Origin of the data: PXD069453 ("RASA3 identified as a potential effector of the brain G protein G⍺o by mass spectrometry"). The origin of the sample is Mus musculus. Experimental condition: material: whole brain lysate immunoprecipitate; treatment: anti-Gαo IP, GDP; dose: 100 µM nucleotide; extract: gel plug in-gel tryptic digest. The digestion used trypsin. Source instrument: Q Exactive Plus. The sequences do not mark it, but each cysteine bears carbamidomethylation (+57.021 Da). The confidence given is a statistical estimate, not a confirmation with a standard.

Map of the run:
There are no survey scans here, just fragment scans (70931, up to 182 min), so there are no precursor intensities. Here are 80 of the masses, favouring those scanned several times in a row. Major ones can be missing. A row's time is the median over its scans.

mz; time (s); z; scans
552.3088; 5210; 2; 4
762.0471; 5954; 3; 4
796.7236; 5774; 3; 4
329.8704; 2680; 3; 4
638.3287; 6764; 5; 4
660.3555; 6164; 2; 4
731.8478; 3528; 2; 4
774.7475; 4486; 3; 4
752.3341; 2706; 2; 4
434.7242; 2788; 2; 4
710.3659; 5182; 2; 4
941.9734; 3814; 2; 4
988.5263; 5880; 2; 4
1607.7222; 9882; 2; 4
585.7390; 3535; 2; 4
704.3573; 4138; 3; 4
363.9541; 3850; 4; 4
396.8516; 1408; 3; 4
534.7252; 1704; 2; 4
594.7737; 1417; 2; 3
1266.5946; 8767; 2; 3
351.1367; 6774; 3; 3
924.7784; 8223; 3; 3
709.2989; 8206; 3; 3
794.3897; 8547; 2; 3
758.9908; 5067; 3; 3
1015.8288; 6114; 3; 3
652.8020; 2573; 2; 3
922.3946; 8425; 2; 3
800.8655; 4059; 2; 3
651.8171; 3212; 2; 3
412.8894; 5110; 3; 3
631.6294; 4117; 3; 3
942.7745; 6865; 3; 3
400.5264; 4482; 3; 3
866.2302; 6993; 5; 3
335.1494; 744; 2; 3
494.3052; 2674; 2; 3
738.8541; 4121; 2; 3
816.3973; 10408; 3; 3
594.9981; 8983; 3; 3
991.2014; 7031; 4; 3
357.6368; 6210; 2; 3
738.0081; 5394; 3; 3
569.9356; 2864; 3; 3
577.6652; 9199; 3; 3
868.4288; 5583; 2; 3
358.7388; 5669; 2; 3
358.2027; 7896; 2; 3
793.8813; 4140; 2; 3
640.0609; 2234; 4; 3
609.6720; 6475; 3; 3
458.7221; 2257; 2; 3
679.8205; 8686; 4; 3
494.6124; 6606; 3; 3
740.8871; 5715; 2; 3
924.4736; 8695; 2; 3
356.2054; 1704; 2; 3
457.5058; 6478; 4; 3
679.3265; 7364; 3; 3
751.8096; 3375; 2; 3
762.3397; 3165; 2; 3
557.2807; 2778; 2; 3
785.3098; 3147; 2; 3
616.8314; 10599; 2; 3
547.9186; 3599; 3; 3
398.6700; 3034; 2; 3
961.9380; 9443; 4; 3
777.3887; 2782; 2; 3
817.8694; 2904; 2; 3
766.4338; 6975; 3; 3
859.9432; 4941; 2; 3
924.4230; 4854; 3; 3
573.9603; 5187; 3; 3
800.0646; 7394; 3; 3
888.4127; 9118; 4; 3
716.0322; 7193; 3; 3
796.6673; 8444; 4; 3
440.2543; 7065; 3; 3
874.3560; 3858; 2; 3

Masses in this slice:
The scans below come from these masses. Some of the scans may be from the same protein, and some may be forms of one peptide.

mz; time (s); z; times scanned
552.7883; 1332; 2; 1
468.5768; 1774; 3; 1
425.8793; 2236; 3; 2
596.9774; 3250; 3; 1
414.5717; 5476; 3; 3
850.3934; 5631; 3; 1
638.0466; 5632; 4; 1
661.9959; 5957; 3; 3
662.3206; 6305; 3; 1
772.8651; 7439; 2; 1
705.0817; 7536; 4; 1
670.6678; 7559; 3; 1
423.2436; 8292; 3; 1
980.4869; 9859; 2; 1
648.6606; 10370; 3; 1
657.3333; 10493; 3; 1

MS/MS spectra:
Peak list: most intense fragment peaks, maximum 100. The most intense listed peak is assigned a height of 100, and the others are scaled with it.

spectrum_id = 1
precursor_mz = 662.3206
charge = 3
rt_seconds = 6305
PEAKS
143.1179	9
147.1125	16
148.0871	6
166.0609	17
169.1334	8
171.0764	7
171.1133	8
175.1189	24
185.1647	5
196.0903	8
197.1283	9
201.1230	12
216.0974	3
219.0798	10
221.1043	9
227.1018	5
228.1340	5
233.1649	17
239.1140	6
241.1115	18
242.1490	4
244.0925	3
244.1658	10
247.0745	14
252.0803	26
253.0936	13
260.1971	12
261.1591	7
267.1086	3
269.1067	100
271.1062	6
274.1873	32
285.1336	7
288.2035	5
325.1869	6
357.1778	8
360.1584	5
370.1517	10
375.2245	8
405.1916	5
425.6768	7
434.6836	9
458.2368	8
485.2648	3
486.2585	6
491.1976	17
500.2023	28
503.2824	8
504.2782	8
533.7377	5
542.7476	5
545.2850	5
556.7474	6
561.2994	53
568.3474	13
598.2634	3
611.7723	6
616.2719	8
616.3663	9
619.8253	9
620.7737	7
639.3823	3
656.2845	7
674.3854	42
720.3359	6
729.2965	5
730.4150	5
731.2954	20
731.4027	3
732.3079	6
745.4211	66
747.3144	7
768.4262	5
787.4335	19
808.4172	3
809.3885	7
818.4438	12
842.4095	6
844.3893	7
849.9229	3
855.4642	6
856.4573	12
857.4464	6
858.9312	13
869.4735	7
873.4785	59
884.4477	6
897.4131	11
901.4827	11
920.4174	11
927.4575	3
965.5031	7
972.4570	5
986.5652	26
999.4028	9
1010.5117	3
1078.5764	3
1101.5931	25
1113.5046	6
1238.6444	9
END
Best candidate: MHTTFEHDIQALGTQ(+0.98)VR - very high
Source protein: Spectrin beta chain, non-erythrocytic 1 (Sptbn1, Q62261)
Assigned peaks: [(175.1189, "y1"), (274.1873, "y2"), (504.2782, "y4"), (561.2994, "y5"), (674.3854, "y6"), (745.4211, "y7"), (873.4785, "y8"), (986.5652, "y9"), (1101.5931, "y10"), (1238.6444, "y11"), (619.8253, "y11++"), (808.4172, "y14++"), (858.9312, "y15++"), (927.4575, "y16++"), (269.1067, "b2"), (370.1517, "b3"), (747.3144, "b6"), (999.4028, "b8"), (500.2023, "b8++"), (556.7474, "b9++"), (620.7737, "b10++"), (656.2845, "b11++"), (855.4642, "y8-H2O"), (856.4573, "y8-NH3"), (485.2648, "y9-NH3++"), (849.9229, "y15-H2O++"), (227.1018, "b4-H2O++"), (729.2965, "b6-H2O"), (491.1976, "b8-H2O++"), (611.7723, "b10-H2O++"), (897.4131, "b16-NH3++"), (241.1115, "a2"), (143.1179, "internal-LG-CO"), (171.1133, "internal-LG"), (221.1043, "internal-HT-H2O"), (239.1140, "internal-HT"), (242.1490, "internal-IQ"), (253.0936, "internal-HD"), (267.1086, "internal-EH"), (357.1778, "internal-DIQ")]

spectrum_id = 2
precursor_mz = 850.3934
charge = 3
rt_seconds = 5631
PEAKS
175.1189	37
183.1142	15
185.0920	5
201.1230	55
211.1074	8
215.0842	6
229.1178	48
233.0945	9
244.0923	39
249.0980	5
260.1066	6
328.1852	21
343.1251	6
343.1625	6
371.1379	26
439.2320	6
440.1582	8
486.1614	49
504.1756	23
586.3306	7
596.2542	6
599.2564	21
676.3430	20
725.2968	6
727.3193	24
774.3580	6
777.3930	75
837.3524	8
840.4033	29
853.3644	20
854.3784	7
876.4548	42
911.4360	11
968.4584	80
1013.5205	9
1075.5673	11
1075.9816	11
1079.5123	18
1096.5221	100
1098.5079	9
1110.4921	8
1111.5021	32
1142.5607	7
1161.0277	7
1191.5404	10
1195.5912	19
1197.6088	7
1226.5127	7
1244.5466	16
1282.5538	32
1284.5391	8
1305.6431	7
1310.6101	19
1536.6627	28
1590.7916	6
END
Best candidate: EVVAGSHELGQDYEHVTMLQER, carrying a sodium ion in place of a proton (+21.982 Da) at an undetermined site - low
Source protein: Spectrin beta chain, non-erythrocytic 1 (Sptbn1, Q62261), if the peptide is right
Assigned peaks: [(175.1189, "y1"), (676.3430, "y5"), (777.3930, "y6"), (876.4548, "y7"), (1013.5205, "y8"), (1142.5607, "y9"), (1305.6431, "y10"), (1075.9816, "y18++"), (1111.5021, "y19++"), (1161.0277, "y20++"), (774.3580, "y20+++"), (229.1178, "b2"), (328.1852, "b3"), (1244.5466, "b12"), (1536.6627, "b14"), (837.3524, "b15++"), (211.1074, "b2-H2O"), (201.1230, "a2")]

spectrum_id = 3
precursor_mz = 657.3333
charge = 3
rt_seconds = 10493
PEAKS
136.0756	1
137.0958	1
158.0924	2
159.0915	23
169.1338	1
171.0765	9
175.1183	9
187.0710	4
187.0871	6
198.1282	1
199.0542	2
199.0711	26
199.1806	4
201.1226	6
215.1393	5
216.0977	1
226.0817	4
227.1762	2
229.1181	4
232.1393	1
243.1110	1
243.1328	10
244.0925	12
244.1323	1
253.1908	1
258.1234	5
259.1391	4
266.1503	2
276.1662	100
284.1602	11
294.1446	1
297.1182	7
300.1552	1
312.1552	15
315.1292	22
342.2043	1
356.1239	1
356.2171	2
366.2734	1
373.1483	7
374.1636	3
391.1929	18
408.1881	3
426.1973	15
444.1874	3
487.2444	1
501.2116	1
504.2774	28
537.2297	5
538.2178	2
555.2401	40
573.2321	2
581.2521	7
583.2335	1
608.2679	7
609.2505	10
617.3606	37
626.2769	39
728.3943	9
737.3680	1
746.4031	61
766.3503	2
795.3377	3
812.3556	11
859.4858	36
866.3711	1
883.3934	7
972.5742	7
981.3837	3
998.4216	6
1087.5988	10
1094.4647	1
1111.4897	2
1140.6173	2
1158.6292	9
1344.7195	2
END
Best candidate: (+26.02)-DGLNEAWADLLELIDTR - high
Source protein: Spectrin beta chain, non-erythrocytic 1 (Sptbn1, Q62261)
Assigned peaks: [(175.1183, "y1"), (276.1662, "y2"), (391.1929, "y3"), (504.2774, "y4"), (617.3606, "y5"), (746.4031, "y6"), (859.4858, "y7"), (972.5742, "y8"), (1087.5988, "y9"), (1158.6292, "y10"), (1344.7195, "y11"), (199.0711, "b2"), (312.1552, "b3"), (426.1973, "b4"), (555.2401, "b5"), (626.2769, "b6"), (812.3556, "b7"), (883.3934, "b8"), (998.4216, "b9"), (158.0924, "y1-NH3"), (259.1391, "y2-NH3"), (374.1636, "y3-NH3"), (728.3943, "y6-H2O"), (1140.6173, "y10-H2O"), (294.1446, "b3-H2O"), (408.1881, "b4-H2O"), (537.2297, "b5-H2O"), (538.2178, "b5-NH3"), (608.2679, "b6-H2O"), (609.2505, "b6-NH3"), (866.3711, "b8-NH3"), (171.0765, "a2"), (284.1602, "a3"), (187.0710, "internal-AD"), (199.1806, "internal-LL-CO"), (201.1226, "internal-DL-CO"), (215.1393, "internal-LE-CO"), (216.0977, "internal-NE-CO"), (226.0817, "internal-NE-H2O"), (227.1762, "internal-LL"), (229.1181, "internal-DL"), (243.1328, "internal-LE"), (244.0925, "internal-NE"), (258.1234, "internal-AW"), (297.1182, "internal-NEA-H2O"), (300.1552, "internal-ADL"), (315.1292, "internal-NEA"), (342.2043, "internal-DLL"), (356.2171, "internal-LLE"), (373.1483, "internal-WAD"), (444.1874, "internal-AWAD"), (501.2116, "internal-NEAW"), (159.0915, "imm W")]

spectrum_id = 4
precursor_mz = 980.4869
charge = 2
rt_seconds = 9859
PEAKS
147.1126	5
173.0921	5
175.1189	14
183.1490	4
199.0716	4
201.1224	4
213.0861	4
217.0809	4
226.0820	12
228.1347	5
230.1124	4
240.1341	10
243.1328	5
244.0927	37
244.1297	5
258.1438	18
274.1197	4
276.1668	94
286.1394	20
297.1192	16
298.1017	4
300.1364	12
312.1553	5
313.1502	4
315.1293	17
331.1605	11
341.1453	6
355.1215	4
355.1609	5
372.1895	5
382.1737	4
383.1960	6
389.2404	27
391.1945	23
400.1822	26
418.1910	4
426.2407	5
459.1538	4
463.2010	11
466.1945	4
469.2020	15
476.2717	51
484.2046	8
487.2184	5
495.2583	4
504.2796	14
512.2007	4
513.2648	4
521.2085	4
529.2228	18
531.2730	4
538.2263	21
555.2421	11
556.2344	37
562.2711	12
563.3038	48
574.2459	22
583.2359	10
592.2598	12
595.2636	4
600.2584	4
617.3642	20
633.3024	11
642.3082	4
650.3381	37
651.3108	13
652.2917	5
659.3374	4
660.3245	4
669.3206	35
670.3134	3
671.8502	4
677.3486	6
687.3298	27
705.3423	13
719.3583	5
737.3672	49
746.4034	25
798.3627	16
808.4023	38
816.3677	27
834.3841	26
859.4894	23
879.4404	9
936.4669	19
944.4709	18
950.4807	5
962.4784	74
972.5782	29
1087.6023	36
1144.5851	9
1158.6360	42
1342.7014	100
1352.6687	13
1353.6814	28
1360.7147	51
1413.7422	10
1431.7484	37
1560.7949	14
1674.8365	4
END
Against scan 3, this peptide measures about 10.02 Da lighter. Recurring here: that scan's y3, y4, y5, y6, y7, y8, y9 and y10.
Best candidate: DGLNEAW(+15.99)ADLLELIDTR - high
Source protein: Spectrin beta chain, non-erythrocytic 1 (Sptbn1, Q62261)
Assigned peaks: [(175.1189, "y1"), (276.1668, "y2"), (391.1945, "y3"), (504.2796, "y4"), (617.3642, "y5"), (746.4034, "y6"), (859.4894, "y7"), (972.5782, "y8"), (1087.6023, "y9"), (1158.6360, "y10"), (1360.7147, "y11"), (1431.7484, "y12"), (1560.7949, "y13"), (1674.8365, "y14"), (286.1394, "b3"), (400.1822, "b4"), (529.2228, "b5"), (600.2584, "b6"), (1342.7014, "y11-H2O"), (671.8502, "y11-H2O++"), (1413.7422, "y12-H2O"), (382.1737, "b4-H2O"), (512.2007, "b5-NH3"), (583.2359, "b6-NH3"), (258.1438, "a3"), (372.1895, "a4"), (297.1192, "internal-NEA-H2O"), (315.1293, "internal-NEA")]

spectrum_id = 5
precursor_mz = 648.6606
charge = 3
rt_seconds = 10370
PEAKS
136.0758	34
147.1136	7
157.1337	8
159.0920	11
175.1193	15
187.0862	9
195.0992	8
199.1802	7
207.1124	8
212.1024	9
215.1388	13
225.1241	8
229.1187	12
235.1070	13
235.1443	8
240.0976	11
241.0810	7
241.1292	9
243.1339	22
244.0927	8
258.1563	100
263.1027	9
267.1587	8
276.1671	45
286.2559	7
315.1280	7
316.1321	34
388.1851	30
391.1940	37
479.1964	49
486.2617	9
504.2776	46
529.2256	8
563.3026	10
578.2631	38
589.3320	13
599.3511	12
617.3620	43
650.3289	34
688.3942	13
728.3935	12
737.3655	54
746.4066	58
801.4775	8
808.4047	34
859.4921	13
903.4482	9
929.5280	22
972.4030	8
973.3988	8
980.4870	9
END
Relative to scan 4, this peptide measures about 16.00 Da lighter. Recurring here: scan 4's b5, y1, y2, y3, y4, y5, y6 and y7.
Best candidate: DGLNEAWADLLELIDTR - very high
Source protein: Spectrin beta chain, non-erythrocytic 1 (Sptbn1, Q62261)
Assigned peaks: [(175.1193, "y1"), (276.1671, "y2"), (391.1940, "y3"), (504.2776, "y4"), (617.3620, "y5"), (746.4066, "y6"), (859.4921, "y7"), (529.2256, "b5"), (972.4030, "b9"), (258.1563, "y2-H2O"), (599.3511, "y5-H2O"), (728.3935, "y6-H2O"), (215.1388, "internal-LE-CO"), (225.1241, "internal-LE-H2O"), (229.1187, "internal-DL"), (243.1339, "internal-LE"), (244.0927, "internal-NE"), (315.1280, "internal-NEA"), (159.0920, "imm W"), (973.3988, "b9 isotope")]

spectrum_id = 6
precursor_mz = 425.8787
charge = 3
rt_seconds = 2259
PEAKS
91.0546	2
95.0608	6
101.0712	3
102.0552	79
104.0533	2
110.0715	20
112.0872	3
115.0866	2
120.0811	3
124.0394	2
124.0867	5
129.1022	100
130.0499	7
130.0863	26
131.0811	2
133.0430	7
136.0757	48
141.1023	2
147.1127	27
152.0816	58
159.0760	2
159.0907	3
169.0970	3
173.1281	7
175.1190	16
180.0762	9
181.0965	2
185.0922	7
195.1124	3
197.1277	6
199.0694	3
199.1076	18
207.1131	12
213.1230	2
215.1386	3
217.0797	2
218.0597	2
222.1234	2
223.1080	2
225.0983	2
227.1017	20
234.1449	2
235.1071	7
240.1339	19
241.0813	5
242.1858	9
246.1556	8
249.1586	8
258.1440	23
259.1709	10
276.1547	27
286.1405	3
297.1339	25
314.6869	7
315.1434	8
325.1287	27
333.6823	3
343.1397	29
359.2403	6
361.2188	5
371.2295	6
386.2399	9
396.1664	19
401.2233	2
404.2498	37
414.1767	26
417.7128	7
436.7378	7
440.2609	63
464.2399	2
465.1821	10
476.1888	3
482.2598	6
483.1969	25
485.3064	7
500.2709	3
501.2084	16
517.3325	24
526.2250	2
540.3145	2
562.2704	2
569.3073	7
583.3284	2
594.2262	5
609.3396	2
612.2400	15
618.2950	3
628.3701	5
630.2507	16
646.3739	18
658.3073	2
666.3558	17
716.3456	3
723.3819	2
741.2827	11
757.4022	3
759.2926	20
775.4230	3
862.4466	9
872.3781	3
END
Best candidate: (+42.01)-HYASEEIKEK - high
Source protein: Spectrin beta chain, non-erythrocytic 1 (Sptbn1, Q62261)
Assigned peaks: [(147.1127, "y1"), (276.1547, "y2"), (404.2498, "y3"), (517.3325, "y4"), (259.1709, "y4++"), (646.3739, "y5"), (775.4230, "y6"), (862.4466, "y7"), (180.0762, "b1"), (343.1397, "b2"), (414.1767, "b3"), (501.2084, "b4"), (630.2507, "b5"), (759.2926, "b6"), (872.3781, "b7"), (129.1022, "y1-H2O"), (130.0863, "y1-NH3"), (258.1440, "y2-H2O"), (386.2399, "y3-H2O"), (628.3701, "y5-H2O"), (314.6869, "y5-H2O++"), (757.4022, "y6-H2O"), (325.1287, "b2-H2O"), (396.1664, "b3-H2O"), (483.1969, "b4-H2O"), (612.2400, "b5-H2O"), (741.2827, "b6-H2O"), (152.0816, "a1"), (315.1434, "a2"), (131.0811, "internal-AS-CO"), (159.0760, "internal-AS"), (199.0694, "internal-SE-H2O"), (207.1131, "internal-YA-CO"), (217.0797, "internal-SE"), (235.1071, "internal-YA"), (242.1858, "internal-IK"), (371.2295, "internal-EIK"), (500.2709, "internal-EEIK"), (102.0552, "imm E"), (110.0715, "imm H"), (136.0757, "imm Y")]

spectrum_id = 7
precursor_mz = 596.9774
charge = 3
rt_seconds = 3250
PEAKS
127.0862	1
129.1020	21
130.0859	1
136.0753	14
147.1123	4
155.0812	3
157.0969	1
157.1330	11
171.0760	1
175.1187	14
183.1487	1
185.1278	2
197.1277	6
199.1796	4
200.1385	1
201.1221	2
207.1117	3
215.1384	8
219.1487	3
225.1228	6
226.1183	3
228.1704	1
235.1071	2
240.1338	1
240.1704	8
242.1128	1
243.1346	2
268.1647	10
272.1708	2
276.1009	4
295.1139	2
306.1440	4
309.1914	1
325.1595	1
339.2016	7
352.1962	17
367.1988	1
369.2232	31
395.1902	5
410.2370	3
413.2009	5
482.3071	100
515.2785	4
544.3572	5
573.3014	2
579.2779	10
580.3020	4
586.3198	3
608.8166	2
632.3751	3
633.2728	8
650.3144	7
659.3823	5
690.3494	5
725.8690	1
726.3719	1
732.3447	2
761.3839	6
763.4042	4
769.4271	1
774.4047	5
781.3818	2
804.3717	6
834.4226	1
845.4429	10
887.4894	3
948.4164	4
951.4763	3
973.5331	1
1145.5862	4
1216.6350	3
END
Best candidate: (+26.02)-LQAAYAGDKADDIQKR - high
Source protein: Spectrin beta chain, non-erythrocytic 1 (Sptbn1, Q62261)
Assigned peaks: [(175.1187, "y1"), (544.3572, "y4"), (659.3823, "y5"), (774.4047, "y6"), (845.4429, "y7"), (973.5331, "y8"), (1145.5862, "y10"), (1216.6350, "y11"), (608.8166, "y11++"), (690.3494, "y12++"), (725.8690, "y13++"), (761.3839, "y14++"), (268.1647, "b2"), (339.2016, "b3"), (410.2370, "b4"), (573.3014, "b5"), (240.1704, "a2"), (306.1440, "internal-AAY"), (136.0753, "imm Y"), (726.3719, "y13++ isotope")]

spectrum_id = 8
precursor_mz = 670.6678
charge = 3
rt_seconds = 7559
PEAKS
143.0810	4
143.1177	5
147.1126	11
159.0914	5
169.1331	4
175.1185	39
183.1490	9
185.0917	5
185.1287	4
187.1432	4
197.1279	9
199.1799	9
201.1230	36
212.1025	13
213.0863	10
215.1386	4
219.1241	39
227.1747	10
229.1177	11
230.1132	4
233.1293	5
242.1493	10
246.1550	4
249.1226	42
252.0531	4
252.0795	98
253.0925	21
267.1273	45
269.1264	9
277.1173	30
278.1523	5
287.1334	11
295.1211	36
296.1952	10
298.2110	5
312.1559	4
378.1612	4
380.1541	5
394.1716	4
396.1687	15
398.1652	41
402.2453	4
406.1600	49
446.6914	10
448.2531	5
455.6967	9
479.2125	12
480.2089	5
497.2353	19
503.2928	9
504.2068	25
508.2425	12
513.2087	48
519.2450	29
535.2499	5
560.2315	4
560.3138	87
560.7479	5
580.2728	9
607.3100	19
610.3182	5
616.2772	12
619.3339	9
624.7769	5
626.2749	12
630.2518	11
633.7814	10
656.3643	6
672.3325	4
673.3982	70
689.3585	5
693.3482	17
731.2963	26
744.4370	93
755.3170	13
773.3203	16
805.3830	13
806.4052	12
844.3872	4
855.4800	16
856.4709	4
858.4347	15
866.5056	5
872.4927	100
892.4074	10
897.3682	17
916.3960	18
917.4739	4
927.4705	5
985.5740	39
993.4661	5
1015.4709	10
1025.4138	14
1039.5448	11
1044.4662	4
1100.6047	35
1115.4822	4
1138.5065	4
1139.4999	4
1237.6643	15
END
Best candidate: (+26.02)-MHTTFEHDIQALGTQVR - high
Source protein: Spectrin beta chain, non-erythrocytic 1 (Sptbn1, Q62261)
Assigned peaks: [(175.1185, "y1"), (402.2453, "y3"), (503.2928, "y4"), (560.3138, "y5"), (673.3982, "y6"), (744.4370, "y7"), (872.4927, "y8"), (985.5740, "y9"), (1100.6047, "y10"), (1237.6643, "y11"), (619.3339, "y11++"), (858.4347, "y15++"), (295.1211, "b2"), (396.1687, "b3"), (773.3203, "b6"), (455.6967, "b7++"), (1025.4138, "b8"), (513.2087, "b8++"), (1138.5065, "b9"), (633.7814, "b10++"), (378.1612, "b3-H2O"), (626.2749, "b5-H2O"), (755.3170, "b6-H2O"), (446.6914, "b7-H2O++"), (504.2068, "b8-H2O++"), (560.7479, "b9-H2O++"), (624.7769, "b10-H2O++"), (267.1273, "a2"), (185.1287, "internal-AL"), (201.1230, "internal-DI-CO"), (212.1025, "internal-TQ-H2O"), (229.1177, "internal-DI"), (230.1132, "internal-TQ"), (242.1493, "internal-IQ"), (249.1226, "internal-TF"), (253.0925, "internal-HD"), (269.1264, "internal-GTQ-H2O"), (277.1173, "internal-FE"), (287.1334, "internal-GTQ"), (479.2125, "internal-TTFE"), (1139.4999, "b9 isotope")]

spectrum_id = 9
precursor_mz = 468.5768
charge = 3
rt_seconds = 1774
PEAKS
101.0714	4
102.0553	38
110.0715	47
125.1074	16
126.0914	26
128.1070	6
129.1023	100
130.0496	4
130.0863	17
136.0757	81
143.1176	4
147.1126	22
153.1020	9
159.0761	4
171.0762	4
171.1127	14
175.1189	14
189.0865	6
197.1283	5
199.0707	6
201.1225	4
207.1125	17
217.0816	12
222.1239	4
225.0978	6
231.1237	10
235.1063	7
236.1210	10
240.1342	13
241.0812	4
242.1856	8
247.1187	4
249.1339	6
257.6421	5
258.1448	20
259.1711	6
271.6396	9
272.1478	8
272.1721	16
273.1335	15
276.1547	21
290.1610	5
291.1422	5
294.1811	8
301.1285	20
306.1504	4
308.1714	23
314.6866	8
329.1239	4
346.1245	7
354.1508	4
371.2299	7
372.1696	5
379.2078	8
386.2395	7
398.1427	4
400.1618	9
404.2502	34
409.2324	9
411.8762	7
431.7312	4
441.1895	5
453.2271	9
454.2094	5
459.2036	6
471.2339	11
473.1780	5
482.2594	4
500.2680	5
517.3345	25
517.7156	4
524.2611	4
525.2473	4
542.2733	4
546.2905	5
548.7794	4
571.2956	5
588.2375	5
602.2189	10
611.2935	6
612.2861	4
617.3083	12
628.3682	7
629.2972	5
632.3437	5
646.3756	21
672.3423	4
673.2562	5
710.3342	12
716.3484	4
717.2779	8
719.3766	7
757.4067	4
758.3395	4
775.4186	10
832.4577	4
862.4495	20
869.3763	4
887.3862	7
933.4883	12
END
Against scan 6, this peptide measures about 128.09 Da heavier. The peaks in common include scan 6's y1, y2, y3, y4, y4++, y5, y6 and y7. Shifted by that mass: scan 6's b1 to 308.1714 (b2 here), b2 to 471.2339 (b3 here), b3 to 542.2733 (b4 here), b4 to 629.2972 (b5 here), b5 to 758.3395 (b6 here).
Best candidate: (+42.01)-KHYASEEIKEK - high
Source protein: Spectrin beta chain, non-erythrocytic 1 (Sptbn1, Q62261)
Assigned peaks: [(147.1126, "y1"), (276.1547, "y2"), (404.2502, "y3"), (517.3345, "y4"), (259.1711, "y4++"), (646.3756, "y5"), (775.4186, "y6"), (862.4495, "y7"), (431.7312, "y7++"), (933.4883, "y8"), (548.7794, "y9++"), (617.3083, "y10++"), (411.8762, "y10+++"), (171.1127, "b1"), (308.1714, "b2"), (471.2339, "b3"), (236.1210, "b3++"), (542.2733, "b4"), (271.6396, "b4++"), (629.2972, "b5"), (758.3395, "b6"), (887.3862, "b7"), (129.1023, "y1-H2O"), (130.0863, "y1-NH3"), (258.1448, "y2-H2O"), (386.2395, "y3-H2O"), (628.3682, "y5-H2O"), (314.6866, "y5-H2O++"), (757.4067, "y6-H2O"), (379.2078, "y6-H2O++"), (290.1610, "b2-H2O"), (291.1422, "b2-NH3"), (453.2271, "b3-H2O"), (454.2094, "b3-NH3"), (524.2611, "b4-H2O"), (525.2473, "b4-NH3"), (611.2935, "b5-H2O"), (306.1504, "b5-H2O++"), (869.3763, "b7-H2O"), (143.1176, "a1"), (159.0761, "internal-AS"), (189.0865, "internal-SE-CO"), (199.0707, "internal-SE-H2O"), (207.1125, "internal-YA-CO"), (217.0816, "internal-SE"), (235.1063, "internal-YA"), (242.1856, "internal-IK"), (273.1335, "internal-HY-CO"), (301.1285, "internal-HY"), (346.1245, "internal-SEE"), (371.2299, "internal-EIK"), (500.2680, "internal-EEIK"), (102.0553, "imm E"), (110.0715, "imm H"), (136.0757, "imm Y")]

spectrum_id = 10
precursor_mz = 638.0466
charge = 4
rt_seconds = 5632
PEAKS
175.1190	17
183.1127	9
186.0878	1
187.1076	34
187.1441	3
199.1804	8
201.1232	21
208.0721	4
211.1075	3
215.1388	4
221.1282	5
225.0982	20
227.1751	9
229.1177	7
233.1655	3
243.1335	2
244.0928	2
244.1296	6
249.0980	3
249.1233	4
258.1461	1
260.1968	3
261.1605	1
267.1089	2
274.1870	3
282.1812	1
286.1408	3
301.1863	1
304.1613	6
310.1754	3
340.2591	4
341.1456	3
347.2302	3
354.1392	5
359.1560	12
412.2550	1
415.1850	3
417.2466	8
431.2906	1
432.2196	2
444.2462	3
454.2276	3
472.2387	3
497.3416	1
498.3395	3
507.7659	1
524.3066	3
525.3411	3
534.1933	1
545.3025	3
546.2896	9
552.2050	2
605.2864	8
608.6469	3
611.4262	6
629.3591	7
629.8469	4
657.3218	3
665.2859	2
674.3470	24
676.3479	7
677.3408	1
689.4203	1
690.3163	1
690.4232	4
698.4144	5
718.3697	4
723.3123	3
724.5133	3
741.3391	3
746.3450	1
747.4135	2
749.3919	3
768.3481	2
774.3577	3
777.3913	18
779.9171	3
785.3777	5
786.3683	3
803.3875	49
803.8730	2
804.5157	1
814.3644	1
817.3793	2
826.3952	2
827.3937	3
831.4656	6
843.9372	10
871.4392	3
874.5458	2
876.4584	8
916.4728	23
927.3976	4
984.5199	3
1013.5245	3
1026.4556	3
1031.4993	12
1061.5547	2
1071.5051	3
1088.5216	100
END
Best candidate: EVVAGSHELGQDYEHVTMLQER and a sodium ion in place of a proton (+21.982 Da), position not fixed by the fragments - high
Source protein: Spectrin beta chain, non-erythrocytic 1 (Sptbn1, Q62261)
Assigned peaks: [(175.1190, "y1"), (304.1613, "y2"), (432.2196, "y3"), (545.3025, "y4"), (676.3479, "y5"), (777.3913, "y6"), (876.4584, "y7"), (1013.5245, "y8"), (814.3644, "y13++"), (741.3391, "y19+++"), (774.3577, "y20+++"), (229.1177, "b2"), (211.1075, "b2-H2O"), (310.1754, "b3-H2O"), (201.1232, "a2")]

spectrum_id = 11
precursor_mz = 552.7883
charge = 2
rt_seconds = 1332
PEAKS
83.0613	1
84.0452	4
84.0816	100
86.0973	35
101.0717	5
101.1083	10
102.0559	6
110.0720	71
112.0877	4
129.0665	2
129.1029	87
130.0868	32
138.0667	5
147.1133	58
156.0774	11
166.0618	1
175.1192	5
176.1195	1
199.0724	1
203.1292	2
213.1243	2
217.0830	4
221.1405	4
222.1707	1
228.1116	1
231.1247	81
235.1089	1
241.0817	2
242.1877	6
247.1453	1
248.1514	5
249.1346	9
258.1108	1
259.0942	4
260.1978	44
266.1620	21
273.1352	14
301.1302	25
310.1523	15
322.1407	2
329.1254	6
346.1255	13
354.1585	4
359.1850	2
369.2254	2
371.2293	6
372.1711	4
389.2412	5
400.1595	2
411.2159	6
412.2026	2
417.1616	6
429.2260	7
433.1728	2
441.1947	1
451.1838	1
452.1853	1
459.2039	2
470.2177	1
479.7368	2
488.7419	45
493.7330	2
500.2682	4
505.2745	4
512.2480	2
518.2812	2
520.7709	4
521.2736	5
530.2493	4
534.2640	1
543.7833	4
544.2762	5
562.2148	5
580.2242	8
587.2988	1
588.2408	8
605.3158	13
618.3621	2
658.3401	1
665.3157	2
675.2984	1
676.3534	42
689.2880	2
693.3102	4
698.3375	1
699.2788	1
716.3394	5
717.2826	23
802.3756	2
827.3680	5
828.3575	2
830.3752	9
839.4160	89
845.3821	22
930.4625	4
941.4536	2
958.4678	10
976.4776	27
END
Best candidate: KHYASEEIK - very high
Source protein: Spectrin beta chain, non-erythrocytic 1 (Sptbn1, Q62261)
Assigned peaks: [(147.1133, "y1"), (260.1978, "y2"), (389.2412, "y3"), (518.2812, "y4"), (605.3158, "y5"), (676.3534, "y6"), (839.4160, "y7"), (976.4776, "y8"), (488.7419, "y8++"), (266.1620, "b2"), (429.2260, "b3"), (500.2682, "b4"), (587.2988, "b5"), (716.3394, "b6"), (845.3821, "b7"), (958.4678, "b8"), (479.7368, "b8++"), (129.1029, "y1-H2O"), (130.0868, "y1-NH3"), (242.1877, "y2-H2O"), (371.2293, "y3-H2O"), (658.3401, "y6-H2O"), (248.1514, "b2-H2O"), (249.1346, "b2-NH3"), (411.2159, "b3-H2O"), (412.2026, "b3-NH3"), (827.3680, "b7-H2O"), (828.3575, "b7-NH3"), (101.1083, "a1"), (543.7833, "p-H2O++"), (544.2762, "p-NH3++"), (199.0724, "internal-SE-H2O"), (217.0830, "internal-SE"), (235.1089, "internal-YA"), (241.0817, "internal-EE-H2O"), (259.0942, "internal-EE"), (273.1352, "internal-HY-CO"), (301.1302, "internal-HY"), (322.1407, "internal-YAS"), (346.1255, "internal-SEE"), (372.1711, "internal-HYA"), (417.1616, "internal-ASEE"), (451.1838, "internal-YASE"), (459.2039, "internal-HYAS"), (84.0452, "imm E-H2O"), (84.0816, "imm K-NH3"), (86.0973, "imm L/I"), (102.0559, "imm E"), (110.0720, "imm H")]

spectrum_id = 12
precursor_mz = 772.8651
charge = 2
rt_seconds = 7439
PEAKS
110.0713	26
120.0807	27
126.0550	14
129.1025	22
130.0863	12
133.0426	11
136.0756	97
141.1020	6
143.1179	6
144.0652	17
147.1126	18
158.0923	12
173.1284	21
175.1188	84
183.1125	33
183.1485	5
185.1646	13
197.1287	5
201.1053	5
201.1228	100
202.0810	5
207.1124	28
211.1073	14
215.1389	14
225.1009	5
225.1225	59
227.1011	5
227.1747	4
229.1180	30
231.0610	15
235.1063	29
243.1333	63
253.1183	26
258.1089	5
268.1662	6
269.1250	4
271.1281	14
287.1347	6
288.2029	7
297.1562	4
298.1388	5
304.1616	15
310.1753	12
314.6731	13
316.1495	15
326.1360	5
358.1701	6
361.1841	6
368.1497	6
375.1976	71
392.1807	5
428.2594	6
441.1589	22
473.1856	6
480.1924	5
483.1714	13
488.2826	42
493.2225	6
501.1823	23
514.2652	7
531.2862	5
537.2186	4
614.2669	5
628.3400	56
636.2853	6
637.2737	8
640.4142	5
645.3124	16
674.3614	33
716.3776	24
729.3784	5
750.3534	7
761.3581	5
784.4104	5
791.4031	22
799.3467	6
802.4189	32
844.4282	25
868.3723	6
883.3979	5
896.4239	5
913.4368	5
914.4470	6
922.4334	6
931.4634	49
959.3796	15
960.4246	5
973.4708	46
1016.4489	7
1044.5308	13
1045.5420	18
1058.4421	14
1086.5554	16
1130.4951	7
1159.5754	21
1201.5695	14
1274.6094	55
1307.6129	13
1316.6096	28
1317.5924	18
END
Best candidate: (+42.01)-EVDDLEQWIAER - very low
Source protein: Spectrin beta chain, non-erythrocytic 1 (Sptbn1, Q62261), if the peptide is right
Assigned peaks: [(175.1188, "y1"), (304.1616, "y2"), (375.1976, "y3"), (488.2826, "y4"), (674.3614, "y5"), (802.4189, "y6"), (931.4634, "y7"), (1159.5754, "y9"), (1274.6094, "y10"), (271.1281, "b2"), (501.1823, "b4"), (614.2669, "b5"), (158.0923, "y1-NH3"), (287.1347, "y2-NH3"), (358.1701, "y3-NH3"), (784.4104, "y6-H2O"), (514.2652, "y8-NH3++"), (253.1183, "b2-H2O"), (483.1714, "b4-H2O"), (144.0652, "a1"), (243.1333, "a2"), (473.1856, "a4")]

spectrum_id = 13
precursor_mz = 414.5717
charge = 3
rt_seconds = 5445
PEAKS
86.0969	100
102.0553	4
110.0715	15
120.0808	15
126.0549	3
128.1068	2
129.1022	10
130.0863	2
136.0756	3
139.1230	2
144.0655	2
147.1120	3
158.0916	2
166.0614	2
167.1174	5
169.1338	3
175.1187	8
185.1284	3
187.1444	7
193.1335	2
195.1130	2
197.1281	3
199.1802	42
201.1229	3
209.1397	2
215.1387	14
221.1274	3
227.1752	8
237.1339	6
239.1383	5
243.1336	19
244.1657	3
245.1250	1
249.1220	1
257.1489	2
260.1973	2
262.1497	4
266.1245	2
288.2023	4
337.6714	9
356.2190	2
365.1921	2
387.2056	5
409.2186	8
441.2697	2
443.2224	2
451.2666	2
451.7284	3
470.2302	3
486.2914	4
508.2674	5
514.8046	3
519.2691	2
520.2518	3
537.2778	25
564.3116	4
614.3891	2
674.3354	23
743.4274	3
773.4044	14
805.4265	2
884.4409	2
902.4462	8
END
Best candidate: LILEVHQFSR - very high
Source protein: Spectrin beta chain, non-erythrocytic 1 (Sptbn1, Q62261)
Assigned peaks: [(175.1187, "y1"), (262.1497, "y2"), (409.2186, "y3"), (537.2778, "y4"), (674.3354, "y5"), (337.6714, "y5++"), (773.4044, "y6"), (387.2056, "y6++"), (902.4462, "y7"), (451.7284, "y7++"), (508.2674, "y8++"), (227.1752, "b2"), (158.0916, "y1-NH3"), (245.1250, "y2-NH3"), (519.2691, "y4-H2O"), (520.2518, "y4-NH3"), (884.4409, "y7-H2O"), (199.1802, "a2"), (209.1397, "internal-VH-CO"), (215.1387, "internal-LE-CO"), (237.1339, "internal-VH"), (243.1336, "internal-LE"), (266.1245, "internal-HQ"), (356.2190, "internal-ILE"), (365.1921, "internal-VHQ"), (86.0969, "imm L/I"), (102.0553, "imm E"), (110.0715, "imm H"), (120.0808, "imm F")]

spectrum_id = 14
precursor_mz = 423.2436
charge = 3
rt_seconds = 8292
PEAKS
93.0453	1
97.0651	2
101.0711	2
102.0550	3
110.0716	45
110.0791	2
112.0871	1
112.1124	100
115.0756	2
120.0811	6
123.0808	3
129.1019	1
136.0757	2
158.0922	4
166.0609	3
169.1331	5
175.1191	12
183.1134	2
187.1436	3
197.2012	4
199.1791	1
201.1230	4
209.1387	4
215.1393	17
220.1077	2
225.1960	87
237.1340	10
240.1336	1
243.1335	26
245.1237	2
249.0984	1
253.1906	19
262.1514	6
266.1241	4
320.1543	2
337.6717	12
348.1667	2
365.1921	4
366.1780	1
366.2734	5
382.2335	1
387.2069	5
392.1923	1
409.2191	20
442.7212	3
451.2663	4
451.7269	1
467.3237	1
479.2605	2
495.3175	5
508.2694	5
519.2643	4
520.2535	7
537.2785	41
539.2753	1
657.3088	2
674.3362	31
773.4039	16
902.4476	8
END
Against scan 13, the neutral mass is about 26.02 Da heavier. The peaks in common include that scan's y4, y5, y5++, y6, y6++, y7, y7++ and y8++. Moved by the same mass: scan 13's b2 to 253.1906.
Best candidate: (+26.02)-LILEVHQFSR - high
Source protein: Spectrin beta chain, non-erythrocytic 1 (Sptbn1, Q62261)
Assigned peaks: [(175.1191, "y1"), (262.1514, "y2"), (409.2191, "y3"), (537.2785, "y4"), (674.3362, "y5"), (337.6717, "y5++"), (773.4039, "y6"), (387.2069, "y6++"), (902.4476, "y7"), (451.7269, "y7++"), (508.2694, "y8++"), (253.1906, "b2"), (366.2734, "b3"), (495.3175, "b4"), (158.0922, "y1-NH3"), (245.1237, "y2-NH3"), (392.1923, "y3-NH3"), (519.2643, "y4-H2O"), (520.2535, "y4-NH3"), (657.3088, "y5-NH3"), (442.7212, "y7-H2O++"), (112.1124, "a1"), (225.1960, "a2"), (467.3237, "a4"), (209.1387, "internal-VH-CO"), (215.1393, "internal-LE-CO"), (237.1340, "internal-VH"), (243.1335, "internal-LE"), (266.1241, "internal-HQ"), (348.1667, "internal-EVH-H2O"), (365.1921, "internal-VHQ"), (366.1780, "internal-EVH"), (479.2605, "internal-LEVH"), (101.0711, "imm Q"), (102.0550, "imm E"), (110.0716, "imm H"), (112.0871, "imm R-NH3"), (120.0811, "imm F")]

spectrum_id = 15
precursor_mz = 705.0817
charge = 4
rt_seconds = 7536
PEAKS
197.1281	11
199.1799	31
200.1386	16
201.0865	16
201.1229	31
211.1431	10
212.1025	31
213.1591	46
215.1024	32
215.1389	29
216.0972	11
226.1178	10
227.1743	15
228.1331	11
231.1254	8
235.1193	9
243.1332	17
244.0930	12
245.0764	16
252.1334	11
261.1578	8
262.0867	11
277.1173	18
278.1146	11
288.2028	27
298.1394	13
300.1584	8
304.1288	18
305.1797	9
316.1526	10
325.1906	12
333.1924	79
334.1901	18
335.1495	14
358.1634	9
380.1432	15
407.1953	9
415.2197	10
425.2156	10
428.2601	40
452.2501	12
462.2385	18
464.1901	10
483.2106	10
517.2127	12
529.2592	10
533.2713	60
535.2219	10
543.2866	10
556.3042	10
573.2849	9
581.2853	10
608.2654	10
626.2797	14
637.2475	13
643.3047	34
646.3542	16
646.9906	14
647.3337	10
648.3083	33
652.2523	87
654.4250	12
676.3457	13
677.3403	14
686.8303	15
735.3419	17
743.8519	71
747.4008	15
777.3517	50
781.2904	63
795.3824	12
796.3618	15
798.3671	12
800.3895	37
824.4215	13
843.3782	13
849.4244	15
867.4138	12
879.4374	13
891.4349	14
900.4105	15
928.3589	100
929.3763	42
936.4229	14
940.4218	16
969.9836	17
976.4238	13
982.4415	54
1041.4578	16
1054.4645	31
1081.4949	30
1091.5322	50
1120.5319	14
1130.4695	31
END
Best candidate: VDTVNNM(+15.99)ADELINSGHSDAATIAEWK - very high
Source protein: Spectrin beta chain, non-erythrocytic 1 (Sptbn1, Q62261)
Assigned peaks: [(333.1924, "y2"), (462.2385, "y3"), (533.2713, "y4"), (646.3542, "y5"), (747.4008, "y6"), (1091.5322, "y10"), (686.8303, "y13++"), (743.8519, "y14++"), (800.3895, "y15++"), (215.1024, "b2"), (316.1526, "b3"), (415.2197, "b4"), (529.2592, "b5"), (643.3047, "b6"), (735.3419, "y14-NH3++"), (298.1394, "b3-H2O"), (626.2797, "b6-NH3"), (843.3782, "b8-H2O"), (358.1634, "internal-DEL")]

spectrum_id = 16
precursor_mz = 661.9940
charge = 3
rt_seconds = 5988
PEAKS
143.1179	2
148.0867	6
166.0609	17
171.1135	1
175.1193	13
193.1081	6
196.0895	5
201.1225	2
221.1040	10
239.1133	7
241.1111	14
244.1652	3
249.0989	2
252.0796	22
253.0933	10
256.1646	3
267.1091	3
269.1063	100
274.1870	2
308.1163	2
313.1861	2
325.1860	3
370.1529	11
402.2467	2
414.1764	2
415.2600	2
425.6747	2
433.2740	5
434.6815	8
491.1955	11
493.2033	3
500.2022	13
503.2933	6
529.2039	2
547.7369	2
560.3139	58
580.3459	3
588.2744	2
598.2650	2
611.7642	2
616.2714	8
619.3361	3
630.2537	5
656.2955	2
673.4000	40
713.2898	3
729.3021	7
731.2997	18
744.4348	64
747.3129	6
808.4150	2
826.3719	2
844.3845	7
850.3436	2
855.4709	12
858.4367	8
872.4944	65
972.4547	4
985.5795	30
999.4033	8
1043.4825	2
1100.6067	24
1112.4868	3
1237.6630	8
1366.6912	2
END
Compared with scan 1, the neutral mass is about 0.98 Da lighter. Recurring here: scan 1's b2, b3, b6, b8, b8++, b11++, y1 and y2. Shifted by that mass: that scan's y4 to 503.2933, y5 to 560.3139, y6 to 673.4000, y7 to 744.4348, y8 to 872.4944.
Best candidate: MHTTFEHDIQALGTQVR - very high
Source protein: Spectrin beta chain, non-erythrocytic 1 (Sptbn1, Q62261)
Assigned peaks: [(175.1193, "y1"), (274.1870, "y2"), (402.2467, "y3"), (503.2933, "y4"), (560.3139, "y5"), (673.4000, "y6"), (744.4348, "y7"), (872.4944, "y8"), (985.5795, "y9"), (1100.6067, "y10"), (1237.6630, "y11"), (619.3361, "y11++"), (858.4367, "y15++"), (269.1063, "b2"), (370.1529, "b3"), (747.3129, "b6"), (999.4033, "b8"), (500.2022, "b8++"), (1112.4868, "b9"), (656.2955, "b11++"), (855.4709, "y8-NH3"), (729.3021, "b6-H2O"), (491.1955, "b8-H2O++"), (547.7369, "b9-H2O++"), (611.7642, "b10-H2O++"), (241.1111, "a2"), (143.1179, "internal-LG-CO"), (171.1135, "internal-LG"), (221.1040, "internal-HT-H2O"), (239.1133, "internal-HT"), (249.0989, "internal-EH-H2O"), (253.0933, "internal-HD"), (267.1091, "internal-EH"), (313.1861, "internal-IQA"), (414.1764, "internal-FEH"), (529.2039, "internal-FEHD")]

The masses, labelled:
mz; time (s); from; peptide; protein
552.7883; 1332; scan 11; KHYASEEIK; Sptbn1
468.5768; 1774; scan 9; (+42.01)-KHYASEEIKEK; Sptbn1
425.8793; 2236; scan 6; (+42.01)-HYASEEIKEK; Sptbn1
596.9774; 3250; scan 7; (+26.02)-LQAAYAGDKADDIQKR; Sptbn1
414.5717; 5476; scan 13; LILEVHQFSR; Sptbn1
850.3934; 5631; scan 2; EVVAGSHELGQDYEHVTMLQER + a sodium ion in place of a proton (+21.982 Da) (site open) (only a guess); Sptbn1, if the peptide is right
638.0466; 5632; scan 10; EVVAGSHELGQDYEHVTMLQER with a sodium ion in place of a proton (+21.982 Da) (unlocalised); Sptbn1
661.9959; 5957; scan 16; MHTTFEHDIQALGTQVR; Sptbn1
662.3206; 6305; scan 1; MHTTFEHDIQALGTQ(+0.98)VR; Sptbn1
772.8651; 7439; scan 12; (+42.01)-EVDDLEQWIAER (only a guess); Sptbn1, if the peptide is right
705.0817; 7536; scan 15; VDTVNNM(+15.99)ADELINSGHSDAATIAEWK; Sptbn1
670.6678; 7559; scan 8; (+26.02)-MHTTFEHDIQALGTQVR; Sptbn1
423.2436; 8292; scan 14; (+26.02)-LILEVHQFSR; Sptbn1
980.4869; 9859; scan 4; DGLNEAW(+15.99)ADLLELIDTR; Sptbn1
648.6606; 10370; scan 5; DGLNEAWADLLELIDTR; Sptbn1
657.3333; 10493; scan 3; (+26.02)-DGLNEAWADLLELIDTR; Sptbn1

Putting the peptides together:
- Scans 1, 3, 4, 5, 6, 7, 8, 9, 10, 11, 13, 14, 15 and 16: 9 peptides of Spectrin beta chain, non-erythrocytic 1 (Sptbn1, Q62261). These scans cover residues 1718-1739, 1755-1797, 1845-1861, 1870-1885, 1981-1991 and 2015-2024 of its 2363 residues. Scans 2 and 12 may belong here too.